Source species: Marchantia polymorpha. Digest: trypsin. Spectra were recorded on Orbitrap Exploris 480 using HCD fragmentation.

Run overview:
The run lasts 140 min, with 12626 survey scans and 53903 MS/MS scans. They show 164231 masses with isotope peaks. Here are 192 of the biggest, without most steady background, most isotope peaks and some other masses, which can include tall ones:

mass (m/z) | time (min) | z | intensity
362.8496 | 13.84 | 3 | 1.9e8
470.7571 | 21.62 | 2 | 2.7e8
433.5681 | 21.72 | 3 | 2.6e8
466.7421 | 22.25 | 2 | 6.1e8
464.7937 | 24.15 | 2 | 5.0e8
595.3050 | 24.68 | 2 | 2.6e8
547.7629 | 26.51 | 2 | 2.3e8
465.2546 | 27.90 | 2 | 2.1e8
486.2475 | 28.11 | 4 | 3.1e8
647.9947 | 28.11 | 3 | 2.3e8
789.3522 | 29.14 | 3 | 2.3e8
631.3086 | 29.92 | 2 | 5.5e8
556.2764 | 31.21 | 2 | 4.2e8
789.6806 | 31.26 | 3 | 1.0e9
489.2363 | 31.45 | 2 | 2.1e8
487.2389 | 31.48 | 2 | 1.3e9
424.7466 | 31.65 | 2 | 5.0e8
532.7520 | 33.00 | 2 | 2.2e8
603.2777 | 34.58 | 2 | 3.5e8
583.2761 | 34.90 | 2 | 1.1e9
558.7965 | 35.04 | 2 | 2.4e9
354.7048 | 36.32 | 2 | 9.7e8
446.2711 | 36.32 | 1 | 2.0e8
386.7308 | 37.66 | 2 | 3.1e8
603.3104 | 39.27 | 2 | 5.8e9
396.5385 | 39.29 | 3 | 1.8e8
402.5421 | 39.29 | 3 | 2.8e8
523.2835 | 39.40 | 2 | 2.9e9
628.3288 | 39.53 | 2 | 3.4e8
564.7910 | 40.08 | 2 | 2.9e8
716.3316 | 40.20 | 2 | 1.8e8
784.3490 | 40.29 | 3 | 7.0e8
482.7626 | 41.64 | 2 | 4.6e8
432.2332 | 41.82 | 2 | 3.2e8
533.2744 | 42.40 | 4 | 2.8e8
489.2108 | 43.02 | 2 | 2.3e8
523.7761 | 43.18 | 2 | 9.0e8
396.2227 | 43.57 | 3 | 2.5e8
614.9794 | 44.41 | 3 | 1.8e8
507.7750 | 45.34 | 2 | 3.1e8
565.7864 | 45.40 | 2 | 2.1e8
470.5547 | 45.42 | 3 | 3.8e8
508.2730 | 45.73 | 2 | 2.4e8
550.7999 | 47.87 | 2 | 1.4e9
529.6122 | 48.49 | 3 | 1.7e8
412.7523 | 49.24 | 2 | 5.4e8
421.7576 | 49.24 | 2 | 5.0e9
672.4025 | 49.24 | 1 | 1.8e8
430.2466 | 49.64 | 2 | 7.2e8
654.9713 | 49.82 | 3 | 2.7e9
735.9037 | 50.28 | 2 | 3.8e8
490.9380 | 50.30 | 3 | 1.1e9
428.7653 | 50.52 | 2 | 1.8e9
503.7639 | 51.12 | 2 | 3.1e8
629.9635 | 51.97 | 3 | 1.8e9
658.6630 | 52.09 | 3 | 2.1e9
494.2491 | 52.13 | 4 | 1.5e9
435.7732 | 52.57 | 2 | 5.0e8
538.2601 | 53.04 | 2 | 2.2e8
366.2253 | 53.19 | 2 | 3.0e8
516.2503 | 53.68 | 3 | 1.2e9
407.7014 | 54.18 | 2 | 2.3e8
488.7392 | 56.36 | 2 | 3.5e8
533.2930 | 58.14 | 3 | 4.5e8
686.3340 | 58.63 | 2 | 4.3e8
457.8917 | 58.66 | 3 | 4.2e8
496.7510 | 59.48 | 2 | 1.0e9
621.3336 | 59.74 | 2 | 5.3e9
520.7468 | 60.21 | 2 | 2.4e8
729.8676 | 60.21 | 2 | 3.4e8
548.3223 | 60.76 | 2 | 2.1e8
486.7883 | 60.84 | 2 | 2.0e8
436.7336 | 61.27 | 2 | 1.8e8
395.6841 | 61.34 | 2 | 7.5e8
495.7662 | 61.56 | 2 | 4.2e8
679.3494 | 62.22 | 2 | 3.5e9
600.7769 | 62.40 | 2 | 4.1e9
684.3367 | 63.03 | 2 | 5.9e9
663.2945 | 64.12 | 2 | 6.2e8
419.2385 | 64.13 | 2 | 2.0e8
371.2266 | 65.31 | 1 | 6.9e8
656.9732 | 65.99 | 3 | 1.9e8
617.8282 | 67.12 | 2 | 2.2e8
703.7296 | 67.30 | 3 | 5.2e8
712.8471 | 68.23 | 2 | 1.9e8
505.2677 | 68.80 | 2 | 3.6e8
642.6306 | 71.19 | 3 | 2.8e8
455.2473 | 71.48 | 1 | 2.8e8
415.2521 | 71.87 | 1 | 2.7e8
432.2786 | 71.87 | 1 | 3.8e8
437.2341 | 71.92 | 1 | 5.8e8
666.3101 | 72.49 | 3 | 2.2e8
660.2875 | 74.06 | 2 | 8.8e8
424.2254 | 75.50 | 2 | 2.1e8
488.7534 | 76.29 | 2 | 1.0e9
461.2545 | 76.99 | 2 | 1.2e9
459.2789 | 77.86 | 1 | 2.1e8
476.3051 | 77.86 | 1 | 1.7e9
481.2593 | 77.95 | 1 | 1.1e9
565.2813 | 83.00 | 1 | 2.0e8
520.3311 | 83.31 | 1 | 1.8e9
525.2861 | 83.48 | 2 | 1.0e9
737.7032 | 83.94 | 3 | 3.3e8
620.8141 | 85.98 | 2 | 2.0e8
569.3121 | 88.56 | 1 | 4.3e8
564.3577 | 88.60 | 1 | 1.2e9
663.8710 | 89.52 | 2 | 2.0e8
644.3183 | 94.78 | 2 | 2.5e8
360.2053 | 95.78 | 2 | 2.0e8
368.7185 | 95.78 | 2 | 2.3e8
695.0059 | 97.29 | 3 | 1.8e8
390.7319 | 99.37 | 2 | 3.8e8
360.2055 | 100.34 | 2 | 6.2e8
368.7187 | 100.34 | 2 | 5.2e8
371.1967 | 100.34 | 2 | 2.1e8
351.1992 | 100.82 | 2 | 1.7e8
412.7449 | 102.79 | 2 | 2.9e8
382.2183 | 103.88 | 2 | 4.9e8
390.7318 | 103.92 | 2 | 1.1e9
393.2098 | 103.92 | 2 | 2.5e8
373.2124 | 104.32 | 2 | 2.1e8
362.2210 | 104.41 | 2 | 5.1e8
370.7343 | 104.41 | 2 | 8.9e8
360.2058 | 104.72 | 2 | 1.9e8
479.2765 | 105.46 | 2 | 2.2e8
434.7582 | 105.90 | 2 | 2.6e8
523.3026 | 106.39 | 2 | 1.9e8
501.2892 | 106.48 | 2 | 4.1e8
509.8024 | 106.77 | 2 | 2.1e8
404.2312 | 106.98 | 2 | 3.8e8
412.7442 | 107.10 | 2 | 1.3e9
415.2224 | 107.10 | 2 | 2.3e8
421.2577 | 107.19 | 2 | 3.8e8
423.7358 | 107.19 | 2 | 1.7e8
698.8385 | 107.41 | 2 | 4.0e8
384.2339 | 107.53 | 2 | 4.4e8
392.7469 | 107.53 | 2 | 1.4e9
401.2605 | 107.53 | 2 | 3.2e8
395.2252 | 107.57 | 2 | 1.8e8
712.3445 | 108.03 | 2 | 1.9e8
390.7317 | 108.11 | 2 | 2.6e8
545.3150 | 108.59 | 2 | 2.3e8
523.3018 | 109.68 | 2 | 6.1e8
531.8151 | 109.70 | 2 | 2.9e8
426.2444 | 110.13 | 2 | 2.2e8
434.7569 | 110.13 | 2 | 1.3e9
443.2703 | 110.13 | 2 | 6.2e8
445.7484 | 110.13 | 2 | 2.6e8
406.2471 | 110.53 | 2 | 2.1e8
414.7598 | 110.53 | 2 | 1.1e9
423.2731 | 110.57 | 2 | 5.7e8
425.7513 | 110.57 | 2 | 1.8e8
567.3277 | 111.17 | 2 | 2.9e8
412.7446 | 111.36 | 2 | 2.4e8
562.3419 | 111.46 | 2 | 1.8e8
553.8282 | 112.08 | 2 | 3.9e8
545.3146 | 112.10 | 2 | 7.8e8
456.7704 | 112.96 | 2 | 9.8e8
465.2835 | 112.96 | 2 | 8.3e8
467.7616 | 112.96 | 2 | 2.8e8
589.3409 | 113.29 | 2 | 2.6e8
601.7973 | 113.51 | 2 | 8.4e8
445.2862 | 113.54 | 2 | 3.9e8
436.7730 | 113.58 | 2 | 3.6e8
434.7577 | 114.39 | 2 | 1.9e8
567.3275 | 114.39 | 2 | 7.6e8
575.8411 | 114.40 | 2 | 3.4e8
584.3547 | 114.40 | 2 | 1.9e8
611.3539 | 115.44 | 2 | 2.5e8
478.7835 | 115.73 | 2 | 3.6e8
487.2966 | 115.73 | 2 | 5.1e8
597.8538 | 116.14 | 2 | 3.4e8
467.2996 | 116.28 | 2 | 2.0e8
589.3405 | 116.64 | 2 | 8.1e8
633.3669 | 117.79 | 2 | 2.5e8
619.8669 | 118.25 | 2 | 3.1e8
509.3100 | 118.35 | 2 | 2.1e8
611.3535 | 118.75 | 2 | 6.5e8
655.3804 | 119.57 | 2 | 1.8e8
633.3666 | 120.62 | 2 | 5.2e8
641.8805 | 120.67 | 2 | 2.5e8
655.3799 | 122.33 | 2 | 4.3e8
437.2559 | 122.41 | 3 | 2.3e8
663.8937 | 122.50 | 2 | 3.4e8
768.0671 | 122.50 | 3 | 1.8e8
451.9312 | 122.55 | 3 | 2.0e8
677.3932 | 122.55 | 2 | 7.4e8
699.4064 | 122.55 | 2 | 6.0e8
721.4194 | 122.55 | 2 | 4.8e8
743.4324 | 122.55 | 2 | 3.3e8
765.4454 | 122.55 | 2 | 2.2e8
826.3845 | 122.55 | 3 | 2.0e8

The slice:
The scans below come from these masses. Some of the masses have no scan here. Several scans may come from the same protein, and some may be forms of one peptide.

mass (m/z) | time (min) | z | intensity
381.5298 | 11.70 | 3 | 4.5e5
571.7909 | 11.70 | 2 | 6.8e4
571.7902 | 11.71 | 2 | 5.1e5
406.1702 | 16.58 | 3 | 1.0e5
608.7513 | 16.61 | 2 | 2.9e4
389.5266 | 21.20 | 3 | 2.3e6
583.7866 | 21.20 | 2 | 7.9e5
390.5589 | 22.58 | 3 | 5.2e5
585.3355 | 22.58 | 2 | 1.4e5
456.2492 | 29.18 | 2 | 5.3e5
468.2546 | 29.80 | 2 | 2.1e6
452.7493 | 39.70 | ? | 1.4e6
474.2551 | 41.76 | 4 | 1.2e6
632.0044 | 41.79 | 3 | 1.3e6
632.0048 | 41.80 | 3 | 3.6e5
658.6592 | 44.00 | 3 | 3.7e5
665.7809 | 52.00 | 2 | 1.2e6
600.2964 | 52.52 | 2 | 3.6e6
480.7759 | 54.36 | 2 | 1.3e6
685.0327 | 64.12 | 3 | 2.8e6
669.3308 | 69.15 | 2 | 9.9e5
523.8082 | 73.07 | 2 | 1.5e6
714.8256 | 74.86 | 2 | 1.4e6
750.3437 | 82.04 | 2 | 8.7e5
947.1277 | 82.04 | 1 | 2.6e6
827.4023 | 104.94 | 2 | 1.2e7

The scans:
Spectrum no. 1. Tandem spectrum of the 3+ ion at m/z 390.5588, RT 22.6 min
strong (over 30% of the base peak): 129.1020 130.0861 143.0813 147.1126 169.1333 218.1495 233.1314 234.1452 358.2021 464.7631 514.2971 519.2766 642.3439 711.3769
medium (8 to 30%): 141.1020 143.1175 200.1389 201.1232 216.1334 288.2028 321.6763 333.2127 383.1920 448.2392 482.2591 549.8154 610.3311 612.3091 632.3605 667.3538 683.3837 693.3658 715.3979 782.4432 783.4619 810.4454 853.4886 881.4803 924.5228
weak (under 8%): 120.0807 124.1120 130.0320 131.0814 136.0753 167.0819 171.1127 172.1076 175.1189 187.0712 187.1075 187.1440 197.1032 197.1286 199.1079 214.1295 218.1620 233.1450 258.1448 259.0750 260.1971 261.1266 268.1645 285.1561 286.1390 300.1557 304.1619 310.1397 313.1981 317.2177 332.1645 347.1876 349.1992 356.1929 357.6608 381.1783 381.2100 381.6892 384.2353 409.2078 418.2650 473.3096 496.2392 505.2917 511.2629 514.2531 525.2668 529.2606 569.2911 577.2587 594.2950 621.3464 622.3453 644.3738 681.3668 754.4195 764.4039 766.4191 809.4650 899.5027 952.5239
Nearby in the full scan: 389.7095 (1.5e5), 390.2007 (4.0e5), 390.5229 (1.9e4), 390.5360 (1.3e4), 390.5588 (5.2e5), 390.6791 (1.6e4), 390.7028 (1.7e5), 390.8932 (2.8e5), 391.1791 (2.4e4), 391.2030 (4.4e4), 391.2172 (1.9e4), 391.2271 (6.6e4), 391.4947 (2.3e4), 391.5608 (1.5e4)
Suggested sequence: AAVGRPAETVAK
Confidence: very high
Peak assignments: y1+ +K = 147.11 | y2+ +A = 218.15 | y3+ +V = 317.22 | y4+ +T = 418.27 | y7+ +PAE = 715.40 | y7++ = 358.20 | y9++ +GR = 464.76 | y10++ +V = 514.30 | y11++ +A = 549.82 | b2+ +AA = 143.08 | b10+ = 952.52 | y1-H2O+ = 129.10 | y1-NH3+ = 130.09 | y2-H2O+ = 200.14 | y2-NH3+ = 201.12 | y7-H2O++ = 349.20 | y8-H2O+ = 853.49 | y10-H2O++ = 505.29 | a10+ = 924.52 | internal VGR = 313.20 | internal AVGR = 384.24 | internal PAETVA = 569.29
Probably co-isolated: M(ox)IADVSK [z=2] - y2+ = 234.15 | b2+ = 261.13 | b3+ = 332.16 | y3+ = 333.21 | y4+ = 448.24 | y5+ = 519.28 | y6+ = 632.36

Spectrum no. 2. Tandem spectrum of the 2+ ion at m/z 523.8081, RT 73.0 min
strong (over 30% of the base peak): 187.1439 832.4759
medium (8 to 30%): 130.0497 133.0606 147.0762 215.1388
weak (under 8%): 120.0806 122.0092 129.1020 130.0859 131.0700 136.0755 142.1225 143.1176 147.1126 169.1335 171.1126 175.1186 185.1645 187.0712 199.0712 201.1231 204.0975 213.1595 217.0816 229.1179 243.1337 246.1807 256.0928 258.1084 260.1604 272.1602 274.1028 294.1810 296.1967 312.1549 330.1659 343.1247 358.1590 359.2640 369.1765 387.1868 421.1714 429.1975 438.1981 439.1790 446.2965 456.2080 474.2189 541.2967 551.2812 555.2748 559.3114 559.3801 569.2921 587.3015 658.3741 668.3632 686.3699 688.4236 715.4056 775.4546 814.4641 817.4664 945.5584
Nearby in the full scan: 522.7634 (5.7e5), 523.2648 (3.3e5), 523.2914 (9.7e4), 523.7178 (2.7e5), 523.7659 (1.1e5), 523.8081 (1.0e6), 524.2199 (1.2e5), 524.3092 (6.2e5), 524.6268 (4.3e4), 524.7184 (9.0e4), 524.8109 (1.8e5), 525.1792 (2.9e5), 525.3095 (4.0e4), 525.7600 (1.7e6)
Suggested sequence: TLGSELSLVK
Confidence: very high
Peak assignments: y1+ +K = 147.11 | y2+ +V = 246.18 | y3+ +L = 359.26 | y4+ +S = 446.30 | y5+ +L = 559.38 | y6+ +E = 688.42 | y7+ +S = 775.45 | y8+ +G = 832.48 | y9+ +L = 945.56 | b2+ +TL = 215.14 | b3+ +G = 272.16 | y1-H2O+ = 129.10 | y1-NH3+ = 130.09 | y8-H2O+ = 814.46 | a2+ = 187.14 | internal LG-CO = 143.12 | internal LG = 171.11 | internal LV-CO = 185.16 | internal SE-H2O = 199.07 | internal LS = 201.12 | internal LV = 213.16 | internal SE = 217.08 | internal EL = 243.13 | internal GSE-H2O = 256.09 | internal GSE = 274.10 | internal SEL-H2O = 312.15 | internal SEL = 330.17 | internal LGSE = 387.19

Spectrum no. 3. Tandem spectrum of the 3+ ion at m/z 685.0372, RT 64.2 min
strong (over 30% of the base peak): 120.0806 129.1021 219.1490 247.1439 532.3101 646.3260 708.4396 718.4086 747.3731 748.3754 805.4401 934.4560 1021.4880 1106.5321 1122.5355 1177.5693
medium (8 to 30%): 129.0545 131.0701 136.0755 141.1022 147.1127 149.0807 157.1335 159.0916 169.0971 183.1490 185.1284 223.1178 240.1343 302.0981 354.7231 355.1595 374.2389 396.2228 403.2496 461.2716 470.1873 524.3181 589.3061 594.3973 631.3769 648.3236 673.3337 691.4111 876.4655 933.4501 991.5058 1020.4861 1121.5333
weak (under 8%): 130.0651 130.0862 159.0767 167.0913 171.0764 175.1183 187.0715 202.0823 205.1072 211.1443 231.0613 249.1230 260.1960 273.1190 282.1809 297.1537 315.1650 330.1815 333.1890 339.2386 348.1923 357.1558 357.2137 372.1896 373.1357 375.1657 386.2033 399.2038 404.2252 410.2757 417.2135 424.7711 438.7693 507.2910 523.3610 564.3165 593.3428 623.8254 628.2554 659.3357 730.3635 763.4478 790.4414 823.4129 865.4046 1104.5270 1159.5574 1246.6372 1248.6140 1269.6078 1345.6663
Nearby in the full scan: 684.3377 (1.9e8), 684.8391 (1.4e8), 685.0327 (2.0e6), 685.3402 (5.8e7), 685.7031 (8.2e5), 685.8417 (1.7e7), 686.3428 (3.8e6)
Suggested sequence: AIKPIANPAADDASSVASNIK
Confidence: very high
Peak assignments: y1+ +K = 147.11 | y2+ +I = 260.20 | y3+ +N = 374.24 | y4+ +S = 461.27 | y5+ +A = 532.31 | y6+ +V = 631.38 | y7+ +S = 718.41 | y8+ +S = 805.44 | y10+ +DA = 991.51 | y11+ +D = 1106.53 | y12+ +A = 1177.57 | y13+ +A = 1248.61 | y14+ +P = 1345.67 | y14++ = 673.33 | b2+ +AI = 185.13 | b4+ +KP = 410.28 | b5+ +I = 523.36 | b6+ +A = 594.40 | b7+ +N = 708.44 | b7++ = 354.72 | b8++ +P = 403.25 | b9++ +A = 438.77 | y1-H2O+ = 129.10 | y1-NH3+ = 130.09 | y3-NH3+ = 357.21 | y12-H2O+ = 1159.56 | b7-NH3+ = 691.41 | a2+ = 157.13 | internal PAA = 240.13 | internal ASN = 273.12 | internal PIA = 282.18 | internal SNI-H2O = 297.15 | internal ADD = 302.10 | internal SNI = 315.17 | internal IKP = 339.24 | internal PAAD = 355.16 | internal VASN = 372.19 | internal AADD = 373.14 | internal ASNI = 386.20 | internal PIAN = 396.22 | internal PAADD = 470.19 | internal PIANPA = 564.32
Probably co-isolated: VFTSWTGGGAAASR [z=2] - y1+ = 175.12 | b2+ = 247.14 | y3+ = 333.19 | b3+ = 348.19 | y4+ = 404.23 | y7+ = 589.31 | y8+ = 646.33 | y9+ = 747.37 | y10+ = 933.45 | y11+ = 1020.49 | y12+ = 1121.53

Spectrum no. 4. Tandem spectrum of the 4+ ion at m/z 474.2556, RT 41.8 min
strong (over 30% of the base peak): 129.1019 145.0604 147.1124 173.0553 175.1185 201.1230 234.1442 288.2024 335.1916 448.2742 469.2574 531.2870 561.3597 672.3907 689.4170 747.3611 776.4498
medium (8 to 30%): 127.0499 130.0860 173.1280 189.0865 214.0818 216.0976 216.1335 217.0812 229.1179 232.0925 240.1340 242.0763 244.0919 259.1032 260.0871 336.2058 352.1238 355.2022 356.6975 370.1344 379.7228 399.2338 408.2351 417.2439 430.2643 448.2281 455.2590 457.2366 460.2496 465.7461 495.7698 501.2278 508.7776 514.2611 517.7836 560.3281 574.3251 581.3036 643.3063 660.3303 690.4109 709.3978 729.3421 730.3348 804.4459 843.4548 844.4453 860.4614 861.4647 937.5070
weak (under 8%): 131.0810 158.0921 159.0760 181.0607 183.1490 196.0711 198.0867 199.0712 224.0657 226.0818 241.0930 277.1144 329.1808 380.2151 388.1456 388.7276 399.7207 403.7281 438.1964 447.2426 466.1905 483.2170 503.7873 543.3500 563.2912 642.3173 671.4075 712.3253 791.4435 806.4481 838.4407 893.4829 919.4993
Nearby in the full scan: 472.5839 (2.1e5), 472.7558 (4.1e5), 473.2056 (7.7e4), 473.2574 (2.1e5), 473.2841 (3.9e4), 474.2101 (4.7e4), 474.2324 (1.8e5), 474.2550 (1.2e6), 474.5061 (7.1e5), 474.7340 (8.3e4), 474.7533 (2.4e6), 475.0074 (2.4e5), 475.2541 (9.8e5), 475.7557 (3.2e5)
Suggested sequence: VEKPRPETPISENEIR
Confidence: very high
Peak assignments: y1+ +R = 175.12 | y2+ +I = 288.20 | y3+ +E = 417.24 | y4+ +N = 531.29 | y5+ +E = 660.33 | y6+ +S = 747.36 | b2+ +VE = 229.12 | b8+ = 937.51 | b8++ = 469.26 | b9++ +P = 517.78 | b10++ +I = 574.33 | y1-NH3+ = 158.09 | y3-H2O+ = 399.23 | y4-NH3+ = 514.26 | y5-H2O+ = 642.32 | y5-NH3+ = 643.31 | y6-NH3+ = 730.33 | b8-H2O+ = 919.50 | b8-H2O++ = 460.25 | b9-H2O++ = 508.78 | a2+ = 201.12 | internal PRPET = 581.30
Probably co-isolated: SGNELTSLK [z=2] - b2+ = 145.06 | y1+ = 147.11 | b3+ = 259.10 | b4+ = 388.15 | y4+ = 448.27 | b5+ = 501.23 | y5+ = 561.36 | y7+ = 804.45 | y8+ = 861.46

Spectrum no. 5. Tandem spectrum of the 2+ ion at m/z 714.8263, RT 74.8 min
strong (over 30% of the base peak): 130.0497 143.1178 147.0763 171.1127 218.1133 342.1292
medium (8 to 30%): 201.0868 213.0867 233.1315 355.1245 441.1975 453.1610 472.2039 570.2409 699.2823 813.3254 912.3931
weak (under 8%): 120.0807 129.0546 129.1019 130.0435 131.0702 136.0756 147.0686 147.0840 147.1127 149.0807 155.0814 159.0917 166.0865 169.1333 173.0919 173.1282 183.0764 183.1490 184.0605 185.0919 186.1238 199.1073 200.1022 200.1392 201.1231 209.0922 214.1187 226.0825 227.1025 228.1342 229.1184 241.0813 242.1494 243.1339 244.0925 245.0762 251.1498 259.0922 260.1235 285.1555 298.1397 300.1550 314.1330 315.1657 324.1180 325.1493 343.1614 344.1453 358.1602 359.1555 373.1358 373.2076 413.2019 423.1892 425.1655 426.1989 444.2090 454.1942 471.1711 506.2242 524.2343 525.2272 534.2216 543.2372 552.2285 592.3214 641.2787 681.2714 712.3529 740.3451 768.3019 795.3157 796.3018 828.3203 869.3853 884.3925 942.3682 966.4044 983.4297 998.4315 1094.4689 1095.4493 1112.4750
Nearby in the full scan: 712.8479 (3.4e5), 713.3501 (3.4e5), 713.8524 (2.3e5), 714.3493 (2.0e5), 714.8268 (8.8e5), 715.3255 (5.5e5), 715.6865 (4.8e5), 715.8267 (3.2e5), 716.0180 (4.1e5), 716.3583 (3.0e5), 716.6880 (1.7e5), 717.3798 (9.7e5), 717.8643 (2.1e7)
Suggested sequence: GLEPDEVEENVAQ
Confidence: very high
Peak assignments: y1+ +Q = 147.08 | y2+ +A = 218.11 | b2+ +GL = 171.11 | b3+ +E = 300.16 | b6+ +PDE = 641.28 | b7+ +V = 740.35 | b8+ +E = 869.39 | b9+ +E = 998.43 | b10+ +N = 1112.48 | y1-NH3+ = 130.05 | y2-H2O+ = 200.10 | y2-NH3+ = 201.09 | y5-NH3+ = 543.24 | b10-H2O+ = 1094.47 | b10-NH3+ = 1095.45 | a2+ = 143.12 | a7+ = 712.35 | internal PD-CO = 185.09 | internal NV-CO = 186.12 | internal EP-CO = 199.11 | internal EV-CO = 201.12 | internal EP-H2O = 209.09 | internal PD = 213.09 | internal NV = 214.12 | internal EN-H2O = 226.08 | internal EP = 227.10 | internal EV = 229.12 | internal EE-H2O = 241.08 | internal LE = 243.13 | internal EN = 244.09 | internal DE = 245.08 | internal EE = 259.09 | internal NVA = 285.16 | internal EPD-H2O = 324.12 | internal ENV-H2O = 325.15 | internal EPD = 342.13 | internal ENV = 343.16 | internal DEV = 344.15 | internal EEN-H2O = 355.12 | internal EVE = 358.16 | internal EEN = 373.14 | internal PDEV = 441.20 | internal EPDE = 471.17 | internal VEEN = 472.20 | internal PDEVE = 570.24 | internal PDEVEE = 699.28

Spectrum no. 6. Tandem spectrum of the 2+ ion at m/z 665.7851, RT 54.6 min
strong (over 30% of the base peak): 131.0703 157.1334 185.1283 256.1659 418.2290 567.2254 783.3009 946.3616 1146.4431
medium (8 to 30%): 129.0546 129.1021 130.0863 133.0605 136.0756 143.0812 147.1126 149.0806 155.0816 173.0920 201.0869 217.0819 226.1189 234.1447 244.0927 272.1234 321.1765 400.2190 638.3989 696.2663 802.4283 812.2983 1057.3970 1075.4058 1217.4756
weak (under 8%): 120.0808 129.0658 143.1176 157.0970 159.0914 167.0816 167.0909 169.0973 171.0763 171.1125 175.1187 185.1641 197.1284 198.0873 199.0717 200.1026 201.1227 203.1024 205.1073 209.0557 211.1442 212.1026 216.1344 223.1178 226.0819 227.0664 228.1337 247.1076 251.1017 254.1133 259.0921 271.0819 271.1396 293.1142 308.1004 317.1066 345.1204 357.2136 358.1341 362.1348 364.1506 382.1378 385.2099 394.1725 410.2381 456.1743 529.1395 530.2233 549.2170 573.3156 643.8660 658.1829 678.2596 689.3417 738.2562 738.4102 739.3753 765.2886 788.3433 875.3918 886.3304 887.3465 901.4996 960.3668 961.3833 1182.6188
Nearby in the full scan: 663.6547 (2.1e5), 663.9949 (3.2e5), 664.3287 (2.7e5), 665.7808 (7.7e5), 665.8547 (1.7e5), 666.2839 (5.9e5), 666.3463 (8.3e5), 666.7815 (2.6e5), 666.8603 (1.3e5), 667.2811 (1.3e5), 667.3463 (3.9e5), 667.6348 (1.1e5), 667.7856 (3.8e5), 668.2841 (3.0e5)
Suggested sequence: IAAEYSEC(mmts)PSSK
Confidence: very high
Peak assignments: y1+ +K = 147.11 | y2+ +S = 234.14 | y3+ +S = 321.18 | y4+ +P = 418.23 | y5+ +C(mmts) = 567.23 | y6+ +E = 696.27 | y7+ +S = 783.30 | y8+ +Y = 946.36 | y9+ +E = 1075.41 | y10+ +A = 1146.44 | y11+ +A = 1217.48 | b2+ +IA = 185.13 | b3+ +A = 256.17 | b4+ +E = 385.21 | y1-H2O+ = 129.10 | y1-NH3+ = 130.09 | y2-H2O+ = 216.13 | y4-H2O+ = 400.22 | y5-H2O+ = 549.22 | y6-H2O+ = 678.26 | y7-H2O+ = 765.29 | y9-H2O+ = 1057.40 | a2+ = 157.13 | a4+ = 357.21 | internal AA = 143.08 | internal AE-CO = 173.09 | internal SE-H2O = 199.07 | internal AE = 201.09 | internal SE = 217.08 | internal YS = 251.10 | internal AAE-H2O = 254.11 | internal AAE = 272.12 | internal EY = 293.11 | internal AEY = 364.15 | internal YSEC(mmts) = 529.14 | imm(Y) = 136.08

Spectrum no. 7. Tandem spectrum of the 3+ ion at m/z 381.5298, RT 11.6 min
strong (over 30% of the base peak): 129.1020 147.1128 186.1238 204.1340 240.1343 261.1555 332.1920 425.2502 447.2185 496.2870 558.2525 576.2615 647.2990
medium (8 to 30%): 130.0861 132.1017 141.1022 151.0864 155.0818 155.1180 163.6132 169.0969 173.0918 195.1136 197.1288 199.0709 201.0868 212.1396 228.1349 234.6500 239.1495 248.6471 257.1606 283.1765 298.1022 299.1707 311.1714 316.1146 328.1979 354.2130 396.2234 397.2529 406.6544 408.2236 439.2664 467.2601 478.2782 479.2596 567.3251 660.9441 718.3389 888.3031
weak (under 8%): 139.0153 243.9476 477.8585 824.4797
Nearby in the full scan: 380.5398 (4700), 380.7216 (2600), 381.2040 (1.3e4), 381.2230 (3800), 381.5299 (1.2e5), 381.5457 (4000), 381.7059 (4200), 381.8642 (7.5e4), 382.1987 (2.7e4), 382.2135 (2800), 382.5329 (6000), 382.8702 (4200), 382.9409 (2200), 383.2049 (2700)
Suggested sequence: GKAPAAAEDAGGK
Confidence: very high
Peak assignments: y1+ +K = 147.11 | y2+ +G = 204.13 | y3+ +G = 261.16 | y4+ +A = 332.19 | y5+ +D = 447.22 | y6+ +E = 576.26 | y7+ +A = 647.30 | y8+ +A = 718.34 | b2+ +GK = 186.12 | b3+ +A = 257.16 | b4+ +P = 354.21 | b5+ +A = 425.25 | b6+ +A = 496.29 | b6++ = 248.65 | b7+ +A = 567.33 | y1-H2O+ = 129.10 | y1-NH3+ = 130.09 | y6-H2O+ = 558.25 | b2-NH3+ = 169.10 | b3-H2O+ = 239.15 | b3-NH3+ = 240.13 | b5-NH3+ = 408.22 | b6-H2O+ = 478.28 | b6-NH3+ = 479.26 | a5+ = 397.25 | internal AE-CO = 173.09 | internal AE = 201.09 | internal AED-H2O = 298.10 | internal APAA = 311.17 | internal AED = 316.11

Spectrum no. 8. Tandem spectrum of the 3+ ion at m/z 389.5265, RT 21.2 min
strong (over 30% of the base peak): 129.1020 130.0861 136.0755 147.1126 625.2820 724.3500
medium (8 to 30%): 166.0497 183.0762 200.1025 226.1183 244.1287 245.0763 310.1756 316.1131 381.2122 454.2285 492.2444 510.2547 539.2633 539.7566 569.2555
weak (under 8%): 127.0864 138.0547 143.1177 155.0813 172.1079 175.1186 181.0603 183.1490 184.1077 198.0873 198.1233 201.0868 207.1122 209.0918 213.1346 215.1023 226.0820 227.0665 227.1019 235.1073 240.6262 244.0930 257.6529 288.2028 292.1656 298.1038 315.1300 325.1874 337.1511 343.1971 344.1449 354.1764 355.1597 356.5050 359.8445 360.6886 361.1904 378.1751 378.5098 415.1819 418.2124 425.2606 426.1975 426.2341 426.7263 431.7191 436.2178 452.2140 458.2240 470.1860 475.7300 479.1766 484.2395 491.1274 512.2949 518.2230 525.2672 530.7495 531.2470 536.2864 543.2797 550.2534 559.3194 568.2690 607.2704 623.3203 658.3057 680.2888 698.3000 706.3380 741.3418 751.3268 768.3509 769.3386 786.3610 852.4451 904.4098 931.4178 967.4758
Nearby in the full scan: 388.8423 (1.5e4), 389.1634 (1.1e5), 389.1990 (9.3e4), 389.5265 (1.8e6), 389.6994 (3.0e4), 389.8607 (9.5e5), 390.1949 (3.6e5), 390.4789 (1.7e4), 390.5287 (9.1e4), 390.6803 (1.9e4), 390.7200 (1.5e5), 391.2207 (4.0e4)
Suggested sequence: AQDKVDEAYK
Confidence: very high
Peak assignments: y1+ +K = 147.11 | y2+ +Y = 310.18 | y3+ +A = 381.21 | y4+ +E = 510.25 | y5+ +D = 625.28 | y6+ +V = 724.35 | y7+ +K = 852.45 | y7++ = 426.73 | y8+ +D = 967.48 | y8++ = 484.24 | b2+ +AQ = 200.10 | b3+ +D = 315.13 | b7+ = 786.36 | y1-H2O+ = 129.10 | y1-NH3+ = 130.09 | y2-H2O+ = 292.17 | y4-H2O+ = 492.24 | y5-H2O+ = 607.27 | y6-H2O+ = 706.34 | y7-NH3++ = 418.21 | y8-NH3++ = 475.73 | y9-H2O++ = 539.26 | y9-NH3++ = 539.76 | b2-NH3+ = 183.08 | b3-NH3+ = 298.10 | b4-NH3+ = 426.20 | b5-NH3+ = 525.27 | b7-H2O+ = 768.35 | b7-NH3+ = 769.34 | a2+ = 172.11 | internal EA = 201.09 | internal AY-CO = 207.11 | internal VD = 215.10 | internal DE-H2O = 227.07 | internal AY = 235.11 | internal QD = 244.09 | internal DK = 244.13 | internal DE = 245.08 | internal DEA = 316.11 | internal DKV = 343.20 | internal VDE = 344.14 | internal VDEA = 415.18 | internal DKVD = 458.22 | internal DEAY = 479.18 | imm(Y) = 136.08

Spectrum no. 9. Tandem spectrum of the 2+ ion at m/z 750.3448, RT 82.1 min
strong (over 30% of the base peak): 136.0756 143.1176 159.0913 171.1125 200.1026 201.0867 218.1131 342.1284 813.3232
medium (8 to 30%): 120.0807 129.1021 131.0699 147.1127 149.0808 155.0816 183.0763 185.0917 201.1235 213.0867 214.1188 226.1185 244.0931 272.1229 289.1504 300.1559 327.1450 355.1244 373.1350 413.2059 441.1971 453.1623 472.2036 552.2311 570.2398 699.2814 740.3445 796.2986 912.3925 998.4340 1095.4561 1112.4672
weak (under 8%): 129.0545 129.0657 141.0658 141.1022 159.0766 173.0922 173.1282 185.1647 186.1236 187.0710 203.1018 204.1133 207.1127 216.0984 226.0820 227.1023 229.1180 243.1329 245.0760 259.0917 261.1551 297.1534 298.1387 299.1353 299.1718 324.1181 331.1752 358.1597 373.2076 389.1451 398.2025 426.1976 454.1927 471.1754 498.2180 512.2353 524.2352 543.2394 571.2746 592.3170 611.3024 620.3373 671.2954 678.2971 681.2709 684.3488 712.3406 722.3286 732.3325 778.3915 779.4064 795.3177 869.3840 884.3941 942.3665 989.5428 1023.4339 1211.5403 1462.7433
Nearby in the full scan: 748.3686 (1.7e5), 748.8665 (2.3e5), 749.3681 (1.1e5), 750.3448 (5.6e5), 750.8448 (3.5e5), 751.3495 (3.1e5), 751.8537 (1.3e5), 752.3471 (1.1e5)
Against scan 5, the neutral mass is about 71.04 Da heavier. Recurring here: that scan's b2+, b3+, b7+, b8+, b9+ and b10+. Shifted by that mass: that scan's y1+ to 218.11 (y2+ here), y2+ to 289.15 (y3+ here).
Suggested sequence: GLEPDEVEENVAQA
Confidence: very high
Peak assignments: y2+ +QA = 218.11 | y3+ +A = 289.15 | b2+ +GL = 171.11 | b3+ +E = 300.16 | b5+ +PD = 512.24 | b7+ +EV = 740.34 | b8+ +E = 869.38 | b9+ +E = 998.43 | b10+ +N = 1112.47 | b11+ +V = 1211.54 | y2-H2O+ = 200.10 | y2-NH3+ = 201.09 | y3-NH3+ = 272.12 | b7-H2O+ = 722.33 | b10-NH3+ = 1095.46 | a2+ = 143.12 | internal VAQ = 299.17 | internal EPD-H2O = 324.12 | internal EPD = 342.13 | internal EEN-H2O = 355.12 | internal EVE = 358.16 | internal EEN = 373.14 | internal PDEV = 441.20 | internal VEEN = 472.20 | internal PDEVE = 570.24 | internal PDEVEE = 699.28

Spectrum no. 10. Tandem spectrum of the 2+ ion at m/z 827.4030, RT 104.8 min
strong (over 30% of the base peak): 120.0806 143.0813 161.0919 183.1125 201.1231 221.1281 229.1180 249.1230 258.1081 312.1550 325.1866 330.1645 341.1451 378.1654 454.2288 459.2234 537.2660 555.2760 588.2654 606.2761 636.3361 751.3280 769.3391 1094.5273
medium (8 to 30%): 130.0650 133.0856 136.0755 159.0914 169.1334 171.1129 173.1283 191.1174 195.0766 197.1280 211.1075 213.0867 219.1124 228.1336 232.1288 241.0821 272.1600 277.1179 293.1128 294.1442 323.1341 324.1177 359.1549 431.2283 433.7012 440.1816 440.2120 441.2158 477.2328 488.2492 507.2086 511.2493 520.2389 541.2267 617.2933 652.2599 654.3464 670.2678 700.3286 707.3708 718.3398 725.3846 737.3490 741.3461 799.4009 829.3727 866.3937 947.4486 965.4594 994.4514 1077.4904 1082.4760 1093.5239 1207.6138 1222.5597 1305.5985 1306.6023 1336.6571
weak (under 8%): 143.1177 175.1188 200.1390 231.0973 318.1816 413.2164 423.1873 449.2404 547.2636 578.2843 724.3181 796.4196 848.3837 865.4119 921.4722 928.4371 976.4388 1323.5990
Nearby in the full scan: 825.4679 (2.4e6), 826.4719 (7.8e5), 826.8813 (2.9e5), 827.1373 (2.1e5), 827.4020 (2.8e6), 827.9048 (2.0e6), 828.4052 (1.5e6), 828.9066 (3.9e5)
Suggested sequence: EVTFEYPVQETVAAA
Confidence: very high
Peak assignments: y2+ +AA = 161.09 | y3+ +A = 232.13 | b2+ +EV = 229.12 | b3+ +T = 330.16 | b4+ +F = 477.23 | b5+ +E = 606.28 | b6+ +Y = 769.34 | b7+ +P = 866.39 | b8+ +V = 965.46 | b9+ +Q = 1093.52 | b10+ +E = 1222.56 | b11+ +T = 1323.60 | y2-H2O+ = 143.08 | b2-H2O+ = 211.11 | b3-H2O+ = 312.16 | b4-H2O+ = 459.22 | b5-H2O+ = 588.27 | b6-H2O+ = 751.33 | b7-H2O+ = 848.38 | b8-H2O+ = 947.45 | b11-H2O+ = 1305.60 | a2+ = 201.12 | a4+ = 449.24 | a5+ = 578.28 | a6+ = 741.35 | internal TVA = 272.16 | internal PVQ = 325.19 | internal QET-H2O = 341.15 | internal QET = 359.15 | internal TFE = 378.17 | internal FEY = 440.18 | internal PVQE = 454.23 | internal YPVQ = 488.25 | internal TFEY = 541.23 | internal PVQET = 555.28 | internal PVQETV = 654.35 | imm(F) = 120.08 | imm(Y) = 136.08 | b11-H2O+ 13C = 1306.60

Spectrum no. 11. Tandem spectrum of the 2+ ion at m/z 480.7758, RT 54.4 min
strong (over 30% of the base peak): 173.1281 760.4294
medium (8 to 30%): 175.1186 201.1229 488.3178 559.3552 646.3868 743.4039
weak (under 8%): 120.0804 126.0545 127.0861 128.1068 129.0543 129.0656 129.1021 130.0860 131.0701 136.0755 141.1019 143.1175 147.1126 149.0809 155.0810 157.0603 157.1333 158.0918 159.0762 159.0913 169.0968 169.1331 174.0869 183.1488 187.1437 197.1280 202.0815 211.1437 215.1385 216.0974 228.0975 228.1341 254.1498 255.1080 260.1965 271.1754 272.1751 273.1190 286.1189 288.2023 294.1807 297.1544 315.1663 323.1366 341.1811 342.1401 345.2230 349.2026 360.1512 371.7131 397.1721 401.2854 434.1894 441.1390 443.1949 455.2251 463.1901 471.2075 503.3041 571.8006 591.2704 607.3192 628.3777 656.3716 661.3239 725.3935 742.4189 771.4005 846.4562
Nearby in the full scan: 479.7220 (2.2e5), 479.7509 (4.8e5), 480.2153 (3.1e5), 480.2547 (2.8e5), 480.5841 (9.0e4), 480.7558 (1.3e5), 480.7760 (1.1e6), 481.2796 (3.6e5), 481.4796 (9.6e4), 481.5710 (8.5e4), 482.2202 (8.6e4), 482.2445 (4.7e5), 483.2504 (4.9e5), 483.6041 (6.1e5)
Suggested sequence: SLNSASILR
Confidence: very high
Peak assignments: y1+ +R = 175.12 | y2+ +L = 288.20 | y3+ +I = 401.29 | y4+ +S = 488.32 | y5+ +A = 559.36 | y6+ +S = 646.39 | y7+ +N = 760.43 | b2+ +SL = 201.12 | b3+ +N = 315.17 | y1-NH3+ = 158.09 | y2-NH3+ = 271.18 | y6-H2O+ = 628.38 | y7-H2O+ = 742.42 | y7-NH3+ = 743.40 | y7-H2O++ = 371.71 | b3-H2O+ = 297.15 | b5-H2O+ = 455.23 | a2+ = 173.13 | internal SA = 159.08 | internal NS-CO = 174.09 | internal NS = 202.08 | internal LN = 228.13 | internal NSA-H2O = 255.11 | internal NSA = 273.12 | internal NSAS = 360.15

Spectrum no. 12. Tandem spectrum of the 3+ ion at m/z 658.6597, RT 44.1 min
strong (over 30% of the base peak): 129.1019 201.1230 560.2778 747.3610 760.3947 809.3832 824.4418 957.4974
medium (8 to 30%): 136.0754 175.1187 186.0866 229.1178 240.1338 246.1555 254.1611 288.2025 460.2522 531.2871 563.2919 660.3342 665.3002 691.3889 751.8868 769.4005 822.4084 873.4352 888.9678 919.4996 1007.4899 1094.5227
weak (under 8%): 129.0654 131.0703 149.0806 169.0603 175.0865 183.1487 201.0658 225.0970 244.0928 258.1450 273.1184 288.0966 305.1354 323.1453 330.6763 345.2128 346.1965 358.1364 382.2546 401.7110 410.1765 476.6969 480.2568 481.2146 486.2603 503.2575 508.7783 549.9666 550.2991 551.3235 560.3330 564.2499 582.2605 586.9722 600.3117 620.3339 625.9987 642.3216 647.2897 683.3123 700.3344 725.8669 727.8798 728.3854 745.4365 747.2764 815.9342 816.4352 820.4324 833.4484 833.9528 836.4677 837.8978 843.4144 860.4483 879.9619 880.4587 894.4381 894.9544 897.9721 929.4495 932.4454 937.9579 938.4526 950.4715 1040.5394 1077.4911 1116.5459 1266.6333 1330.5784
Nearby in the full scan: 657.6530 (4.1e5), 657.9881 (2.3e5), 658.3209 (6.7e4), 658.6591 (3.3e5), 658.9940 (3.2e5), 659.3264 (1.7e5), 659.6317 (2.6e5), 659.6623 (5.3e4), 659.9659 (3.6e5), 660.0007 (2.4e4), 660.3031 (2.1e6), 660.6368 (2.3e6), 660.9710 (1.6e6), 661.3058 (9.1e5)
Compared with scan 4, this peptide measures about 79.96 Da heavier. Recurring here: that scan's b2+, y1+, y2+, y4+, y5+ and y6+.
Suggested sequence: VEKPRPET(ph)PISENEIR
Confidence: very high
Peak assignments: y1+ +R = 175.12 | y2+ +I = 288.20 | y4+ +NE = 531.29 | y5+ +E = 660.33 | y6+ +S = 747.36 | y7+ +I = 860.45 | y8+ +P = 957.50 | y13++ = 809.38 | y14++ +K = 873.44 | y15++ +E = 937.96 | b2+ +VE = 229.12 | b7+ = 836.47 | y5-H2O+ = 642.32 | y7-NH3+ = 843.41 | y9-H3PO4+ = 1040.54 | y11-H3PO4+ = 1266.63 | y13-H3PO4++ = 760.39 | y14-H3PO4++ = 824.44 | y15-H3PO4++ = 888.97 | b8-H3PO4+ = 919.50 | b8-H3PO4++ = 460.25 | b9-H3PO4++ = 508.78 | a2+ = 201.12 | parent-H3PO4+++ = 626.00 | internal EK-H2O = 240.13 | internal EN = 244.09 | internal PR = 254.16 | internal EK = 258.15 | internal KPR = 382.25 | internal PRPE = 480.26 | y15++ 13C = 938.45

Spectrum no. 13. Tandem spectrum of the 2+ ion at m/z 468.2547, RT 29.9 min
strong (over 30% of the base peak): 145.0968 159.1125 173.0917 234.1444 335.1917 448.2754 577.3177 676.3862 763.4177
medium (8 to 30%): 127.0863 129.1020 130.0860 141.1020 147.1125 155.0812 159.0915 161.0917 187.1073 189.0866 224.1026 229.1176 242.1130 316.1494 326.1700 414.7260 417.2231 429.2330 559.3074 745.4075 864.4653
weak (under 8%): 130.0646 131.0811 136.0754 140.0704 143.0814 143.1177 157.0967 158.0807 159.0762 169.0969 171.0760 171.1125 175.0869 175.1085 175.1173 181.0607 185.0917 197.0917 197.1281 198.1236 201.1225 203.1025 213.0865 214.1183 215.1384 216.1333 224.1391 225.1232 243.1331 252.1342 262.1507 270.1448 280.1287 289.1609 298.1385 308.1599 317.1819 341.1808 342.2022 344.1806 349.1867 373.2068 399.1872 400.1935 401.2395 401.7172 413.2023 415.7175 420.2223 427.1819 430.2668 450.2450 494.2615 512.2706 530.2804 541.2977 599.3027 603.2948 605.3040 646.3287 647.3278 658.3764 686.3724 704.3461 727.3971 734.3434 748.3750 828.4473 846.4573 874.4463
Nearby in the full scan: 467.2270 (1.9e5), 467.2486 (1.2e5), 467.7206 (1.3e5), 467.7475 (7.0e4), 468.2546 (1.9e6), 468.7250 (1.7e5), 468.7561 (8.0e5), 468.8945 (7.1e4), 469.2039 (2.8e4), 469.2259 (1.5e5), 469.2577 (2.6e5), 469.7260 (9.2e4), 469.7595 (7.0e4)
Suggested sequence: ATSVELTSK
Confidence: very high
Peak assignments: y1+ +K = 147.11 | y2+ +S = 234.14 | y3+ +T = 335.19 | y4+ +L = 448.28 | y5+ +E = 577.32 | y5++ = 289.16 | y6+ +V = 676.39 | y7+ +S = 763.42 | y8+ +T = 864.47 | b2+ +AT = 173.09 | y1-H2O+ = 129.10 | y1-NH3+ = 130.09 | y2-H2O+ = 216.13 | y3-H2O+ = 317.18 | y4-H2O+ = 430.27 | y5-H2O+ = 559.31 | y6-H2O+ = 658.38 | y7-H2O+ = 745.41 | y7-H2O++ = 373.21 | y8-H2O+ = 846.46 | b2-H2O+ = 155.08 | b3-H2O+ = 242.11 | b4-H2O+ = 341.18 | a2+ = 145.10 | internal SV-CO = 159.11 | internal TS-CO = 161.09 | internal SV-H2O = 169.10 | internal TS-H2O = 171.08 | internal SV = 187.11 | internal TS = 189.09 | internal LT-H2O = 197.13 | internal VE-CO = 201.12 | internal LT = 215.14 | internal EL-H2O = 225.12 | internal VE = 229.12 | internal EL = 243.13 | internal SVE-H2O = 298.14 | internal SVE = 316.15 | internal ELT-H2O = 326.17 | internal VEL = 342.20 | internal ELT = 344.18 | internal SVEL = 429.23

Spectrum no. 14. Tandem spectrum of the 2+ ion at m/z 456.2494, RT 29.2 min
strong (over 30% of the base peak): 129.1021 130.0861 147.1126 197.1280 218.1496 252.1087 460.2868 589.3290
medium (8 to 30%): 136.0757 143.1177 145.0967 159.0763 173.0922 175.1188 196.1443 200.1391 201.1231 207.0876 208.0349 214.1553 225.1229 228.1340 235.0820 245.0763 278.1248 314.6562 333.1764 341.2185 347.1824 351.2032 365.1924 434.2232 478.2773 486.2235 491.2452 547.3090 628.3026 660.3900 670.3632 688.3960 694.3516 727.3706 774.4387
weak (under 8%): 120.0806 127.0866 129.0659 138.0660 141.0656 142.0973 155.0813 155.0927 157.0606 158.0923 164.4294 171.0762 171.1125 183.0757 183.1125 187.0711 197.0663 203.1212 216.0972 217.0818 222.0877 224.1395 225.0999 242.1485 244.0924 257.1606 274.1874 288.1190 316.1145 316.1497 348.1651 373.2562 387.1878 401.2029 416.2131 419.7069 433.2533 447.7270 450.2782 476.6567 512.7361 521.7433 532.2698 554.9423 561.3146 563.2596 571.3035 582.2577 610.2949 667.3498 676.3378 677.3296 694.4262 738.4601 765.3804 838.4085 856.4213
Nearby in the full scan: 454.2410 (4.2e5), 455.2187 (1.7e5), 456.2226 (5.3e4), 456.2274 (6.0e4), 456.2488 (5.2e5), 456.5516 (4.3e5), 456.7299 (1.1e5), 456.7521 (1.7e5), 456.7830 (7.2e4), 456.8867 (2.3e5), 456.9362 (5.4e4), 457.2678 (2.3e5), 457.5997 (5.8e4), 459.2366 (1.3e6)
Suggested sequence: HNLLTDAK
Confidence: very high
Peak assignments: y1+ +K = 147.11 | y2+ +A = 218.15 | y3+ +D = 333.18 | y4+ +T = 434.22 | y5+ +L = 547.31 | y6+ +L = 660.39 | y7+ +N = 774.44 | b2+ +HN = 252.11 | b3+ +L = 365.19 | b4+ +L = 478.28 | b6+ +TD = 694.35 | b7+ +A = 765.38 | y1-H2O+ = 129.10 | y1-NH3+ = 130.09 | y2-H2O+ = 200.14 | y2-NH3+ = 201.12 | y3-NH3+ = 316.15 | y4-H2O+ = 416.21 | b2-NH3+ = 235.08 | b3-H2O+ = 347.18 | b3-NH3+ = 348.17 | b5-H2O+ = 561.31 | b6-H2O+ = 676.34 | b6-NH3+ = 677.33 | a4+ = 450.28 | internal TDA = 288.12 | internal NLL = 341.22 | internal LTDA = 401.20

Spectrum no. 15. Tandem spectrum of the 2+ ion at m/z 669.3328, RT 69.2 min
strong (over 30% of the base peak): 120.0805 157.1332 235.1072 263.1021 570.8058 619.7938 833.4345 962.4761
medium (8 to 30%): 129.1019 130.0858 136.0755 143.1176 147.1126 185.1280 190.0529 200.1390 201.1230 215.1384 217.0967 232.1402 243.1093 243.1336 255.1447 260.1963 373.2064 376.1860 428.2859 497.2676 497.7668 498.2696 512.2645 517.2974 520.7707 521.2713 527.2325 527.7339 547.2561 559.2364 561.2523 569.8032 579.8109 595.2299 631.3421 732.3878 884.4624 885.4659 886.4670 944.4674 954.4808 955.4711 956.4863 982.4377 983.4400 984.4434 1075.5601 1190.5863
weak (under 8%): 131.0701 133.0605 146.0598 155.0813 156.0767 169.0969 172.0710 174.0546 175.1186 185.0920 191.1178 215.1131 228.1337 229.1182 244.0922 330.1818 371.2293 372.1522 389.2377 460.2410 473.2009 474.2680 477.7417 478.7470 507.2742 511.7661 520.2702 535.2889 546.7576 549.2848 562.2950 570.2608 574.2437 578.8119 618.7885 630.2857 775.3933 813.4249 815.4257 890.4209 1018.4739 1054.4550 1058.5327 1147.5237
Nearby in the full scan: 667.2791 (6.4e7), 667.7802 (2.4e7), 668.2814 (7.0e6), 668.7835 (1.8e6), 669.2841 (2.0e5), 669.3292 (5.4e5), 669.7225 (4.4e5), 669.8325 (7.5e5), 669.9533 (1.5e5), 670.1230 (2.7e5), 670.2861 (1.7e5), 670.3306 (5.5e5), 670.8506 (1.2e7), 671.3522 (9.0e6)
Suggested sequence: FDLETTNQELK
Confidence: very high
Peak assignments: y1+ +K = 147.11 | y2+ +L = 260.20 | y3+ +E = 389.24 | y4+ +Q = 517.30 | y5+ +N = 631.34 | y6+ +T = 732.39 | y7+ +T = 833.43 | y8+ +E = 962.48 | y9+ +L = 1075.56 | y10+ +D = 1190.59 | b2+ +FD = 263.10 | b3+ +L = 376.19 | y1-H2O+ = 129.10 | y1-NH3+ = 130.09 | y3-H2O+ = 371.23 | y7-H2O+ = 815.43 | y8-H2O+ = 944.47 | y9-NH3+ = 1058.53 | a2+ = 235.11 | internal NQE = 372.15 | internal TNQE = 473.20 | imm(F) = 120.08

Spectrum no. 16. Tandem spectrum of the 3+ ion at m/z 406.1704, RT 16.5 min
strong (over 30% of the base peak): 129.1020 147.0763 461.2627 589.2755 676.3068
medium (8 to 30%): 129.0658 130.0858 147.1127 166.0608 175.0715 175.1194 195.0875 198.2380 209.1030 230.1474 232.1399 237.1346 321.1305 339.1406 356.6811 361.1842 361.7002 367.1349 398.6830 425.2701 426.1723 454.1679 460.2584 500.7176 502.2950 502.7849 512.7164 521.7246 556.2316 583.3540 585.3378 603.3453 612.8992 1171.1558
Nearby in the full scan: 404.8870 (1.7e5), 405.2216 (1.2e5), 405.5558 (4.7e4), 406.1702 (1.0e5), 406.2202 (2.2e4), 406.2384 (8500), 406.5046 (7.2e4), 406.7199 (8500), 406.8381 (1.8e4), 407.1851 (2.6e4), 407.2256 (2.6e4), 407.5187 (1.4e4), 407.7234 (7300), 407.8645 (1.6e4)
Suggested sequence: SSGDGHSPMEGR
Confidence: very high
Peak assignments: y1+ +R = 175.12 | y2+ +G = 232.14 | y3+ +E = 361.18 | y5+ +PM = 589.28 | y6+ +S = 676.31 | y10++ = 521.72 | b2+ +SS = 175.07 | y10-H2O++ = 512.72 | y11-H2O++ = 556.23 | a2+ = 147.08 | internal GH = 195.09 | internal GDGH = 367.13

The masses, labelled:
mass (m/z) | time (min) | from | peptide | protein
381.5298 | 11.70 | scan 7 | GKAPAAAEDAGGK | Peptidyl-prolyl cis-trans isomerase (A0A176WEJ2)
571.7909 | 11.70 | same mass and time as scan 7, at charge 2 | GKAPAAAEDAGGK | Peptidyl-prolyl cis-trans isomerase (A0A176WEJ2)
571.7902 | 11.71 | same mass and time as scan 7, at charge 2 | GKAPAAAEDAGGK | Peptidyl-prolyl cis-trans isomerase (A0A176WEJ2)
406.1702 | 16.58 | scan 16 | SSGDGHSPMEGR | 40S ribosomal protein S7 (A0A176VMJ0)
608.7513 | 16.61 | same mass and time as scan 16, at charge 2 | SSGDGHSPMEGR | 40S ribosomal protein S7 (A0A176VMJ0)
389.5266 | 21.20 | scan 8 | AQDKVDEAYK | Alpha-1,4 glucan phosphorylase (A0A176WM91)
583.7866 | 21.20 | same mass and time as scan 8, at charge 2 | AQDKVDEAYK | Alpha-1,4 glucan phosphorylase (A0A176WM91)
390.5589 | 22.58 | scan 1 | AAVGRPAETVAK | Proteasome activator subunit 4 (A0A176VSX2)
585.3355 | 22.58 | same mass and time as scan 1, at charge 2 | AAVGRPAETVAK | Proteasome activator subunit 4 (A0A176VSX2)
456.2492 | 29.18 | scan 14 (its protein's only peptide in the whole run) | HNLLTDAK | Zeta toxin domain-containing protein (A0AAF6B2B9) (rests on one peptide)
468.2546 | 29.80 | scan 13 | ATSVELTSK | protein disulfide-isomerase (A0A176WGK3)
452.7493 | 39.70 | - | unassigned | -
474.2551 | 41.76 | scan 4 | VEKPRPETPISENEIR | DNA/RNA-binding protein Alba-like domain-containing protein (A0A176W895)
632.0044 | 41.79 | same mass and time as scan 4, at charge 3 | VEKPRPETPISENEIR | DNA/RNA-binding protein Alba-like domain-containing protein (A0A176W895)
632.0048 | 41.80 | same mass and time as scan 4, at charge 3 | VEKPRPETPISENEIR | DNA/RNA-binding protein Alba-like domain-containing protein (A0A176W895)
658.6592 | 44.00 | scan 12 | VEKPRPET(ph)PISENEIR | DNA/RNA-binding protein Alba-like domain-containing protein (A0A176W895)
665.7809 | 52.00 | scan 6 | IAAEYSEC(mmts)PSSK | Peptidyl-prolyl cis-trans isomerase (A0A176WEJ2)
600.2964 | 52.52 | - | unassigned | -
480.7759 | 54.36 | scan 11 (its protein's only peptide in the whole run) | SLNSASILR | RCK N-terminal domain-containing protein (A0AAF6BN40) (rests on one peptide)
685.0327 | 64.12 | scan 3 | AIKPIANPAADDASSVASNIK | Alpha-1,4 glucan phosphorylase (A0A176WM91)
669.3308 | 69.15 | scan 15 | FDLETTNQELK | 40S ribosomal protein S7 (A0A176VMJ0)
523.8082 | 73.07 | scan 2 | TLGSELSLVK | Proteasome activator subunit 4 (A0A176VSX2)
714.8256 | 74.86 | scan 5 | GLEPDEVEENVAQ | 40S ribosomal protein S7 (A0A176VMJ0)
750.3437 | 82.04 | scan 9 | GLEPDEVEENVAQA | 40S ribosomal protein S7 (A0A176VMJ0)
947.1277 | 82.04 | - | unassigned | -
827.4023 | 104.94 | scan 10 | EVTFEYPVQETVAAA | 40S ribosomal protein S7 (A0A176VMJ0)

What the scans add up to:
- Scans 1 and 2: 2 peptides of Proteasome activator subunit 4 (AXG93_1217s1220, A0A176VSX2). These scans cover residues 1570-1581 and 1617-1626 of its 1943 residues.
- Scans 3 and 8: 2 peptides of Alpha-1,4 glucan phosphorylase (AXG93_4145s1050, A0A176WM91). These scans cover residues 76-96 and 898-907 of its 948 residues.
- Scans 5, 9, 10, 15 and 16: 5 peptides of 40S ribosomal protein S7 (AXG93_1175s1600, A0A176VMJ0). These scans cover residues 141-152, 538-551, 553-563 and 706-720 of its 720 residues.
- Scans 6 and 7: 2 peptides of Peptidyl-prolyl cis-trans isomerase (AXG93_1502s1110, A0A176WEJ2). These scans cover residues 16-28 and 85-96 of its 145 residues.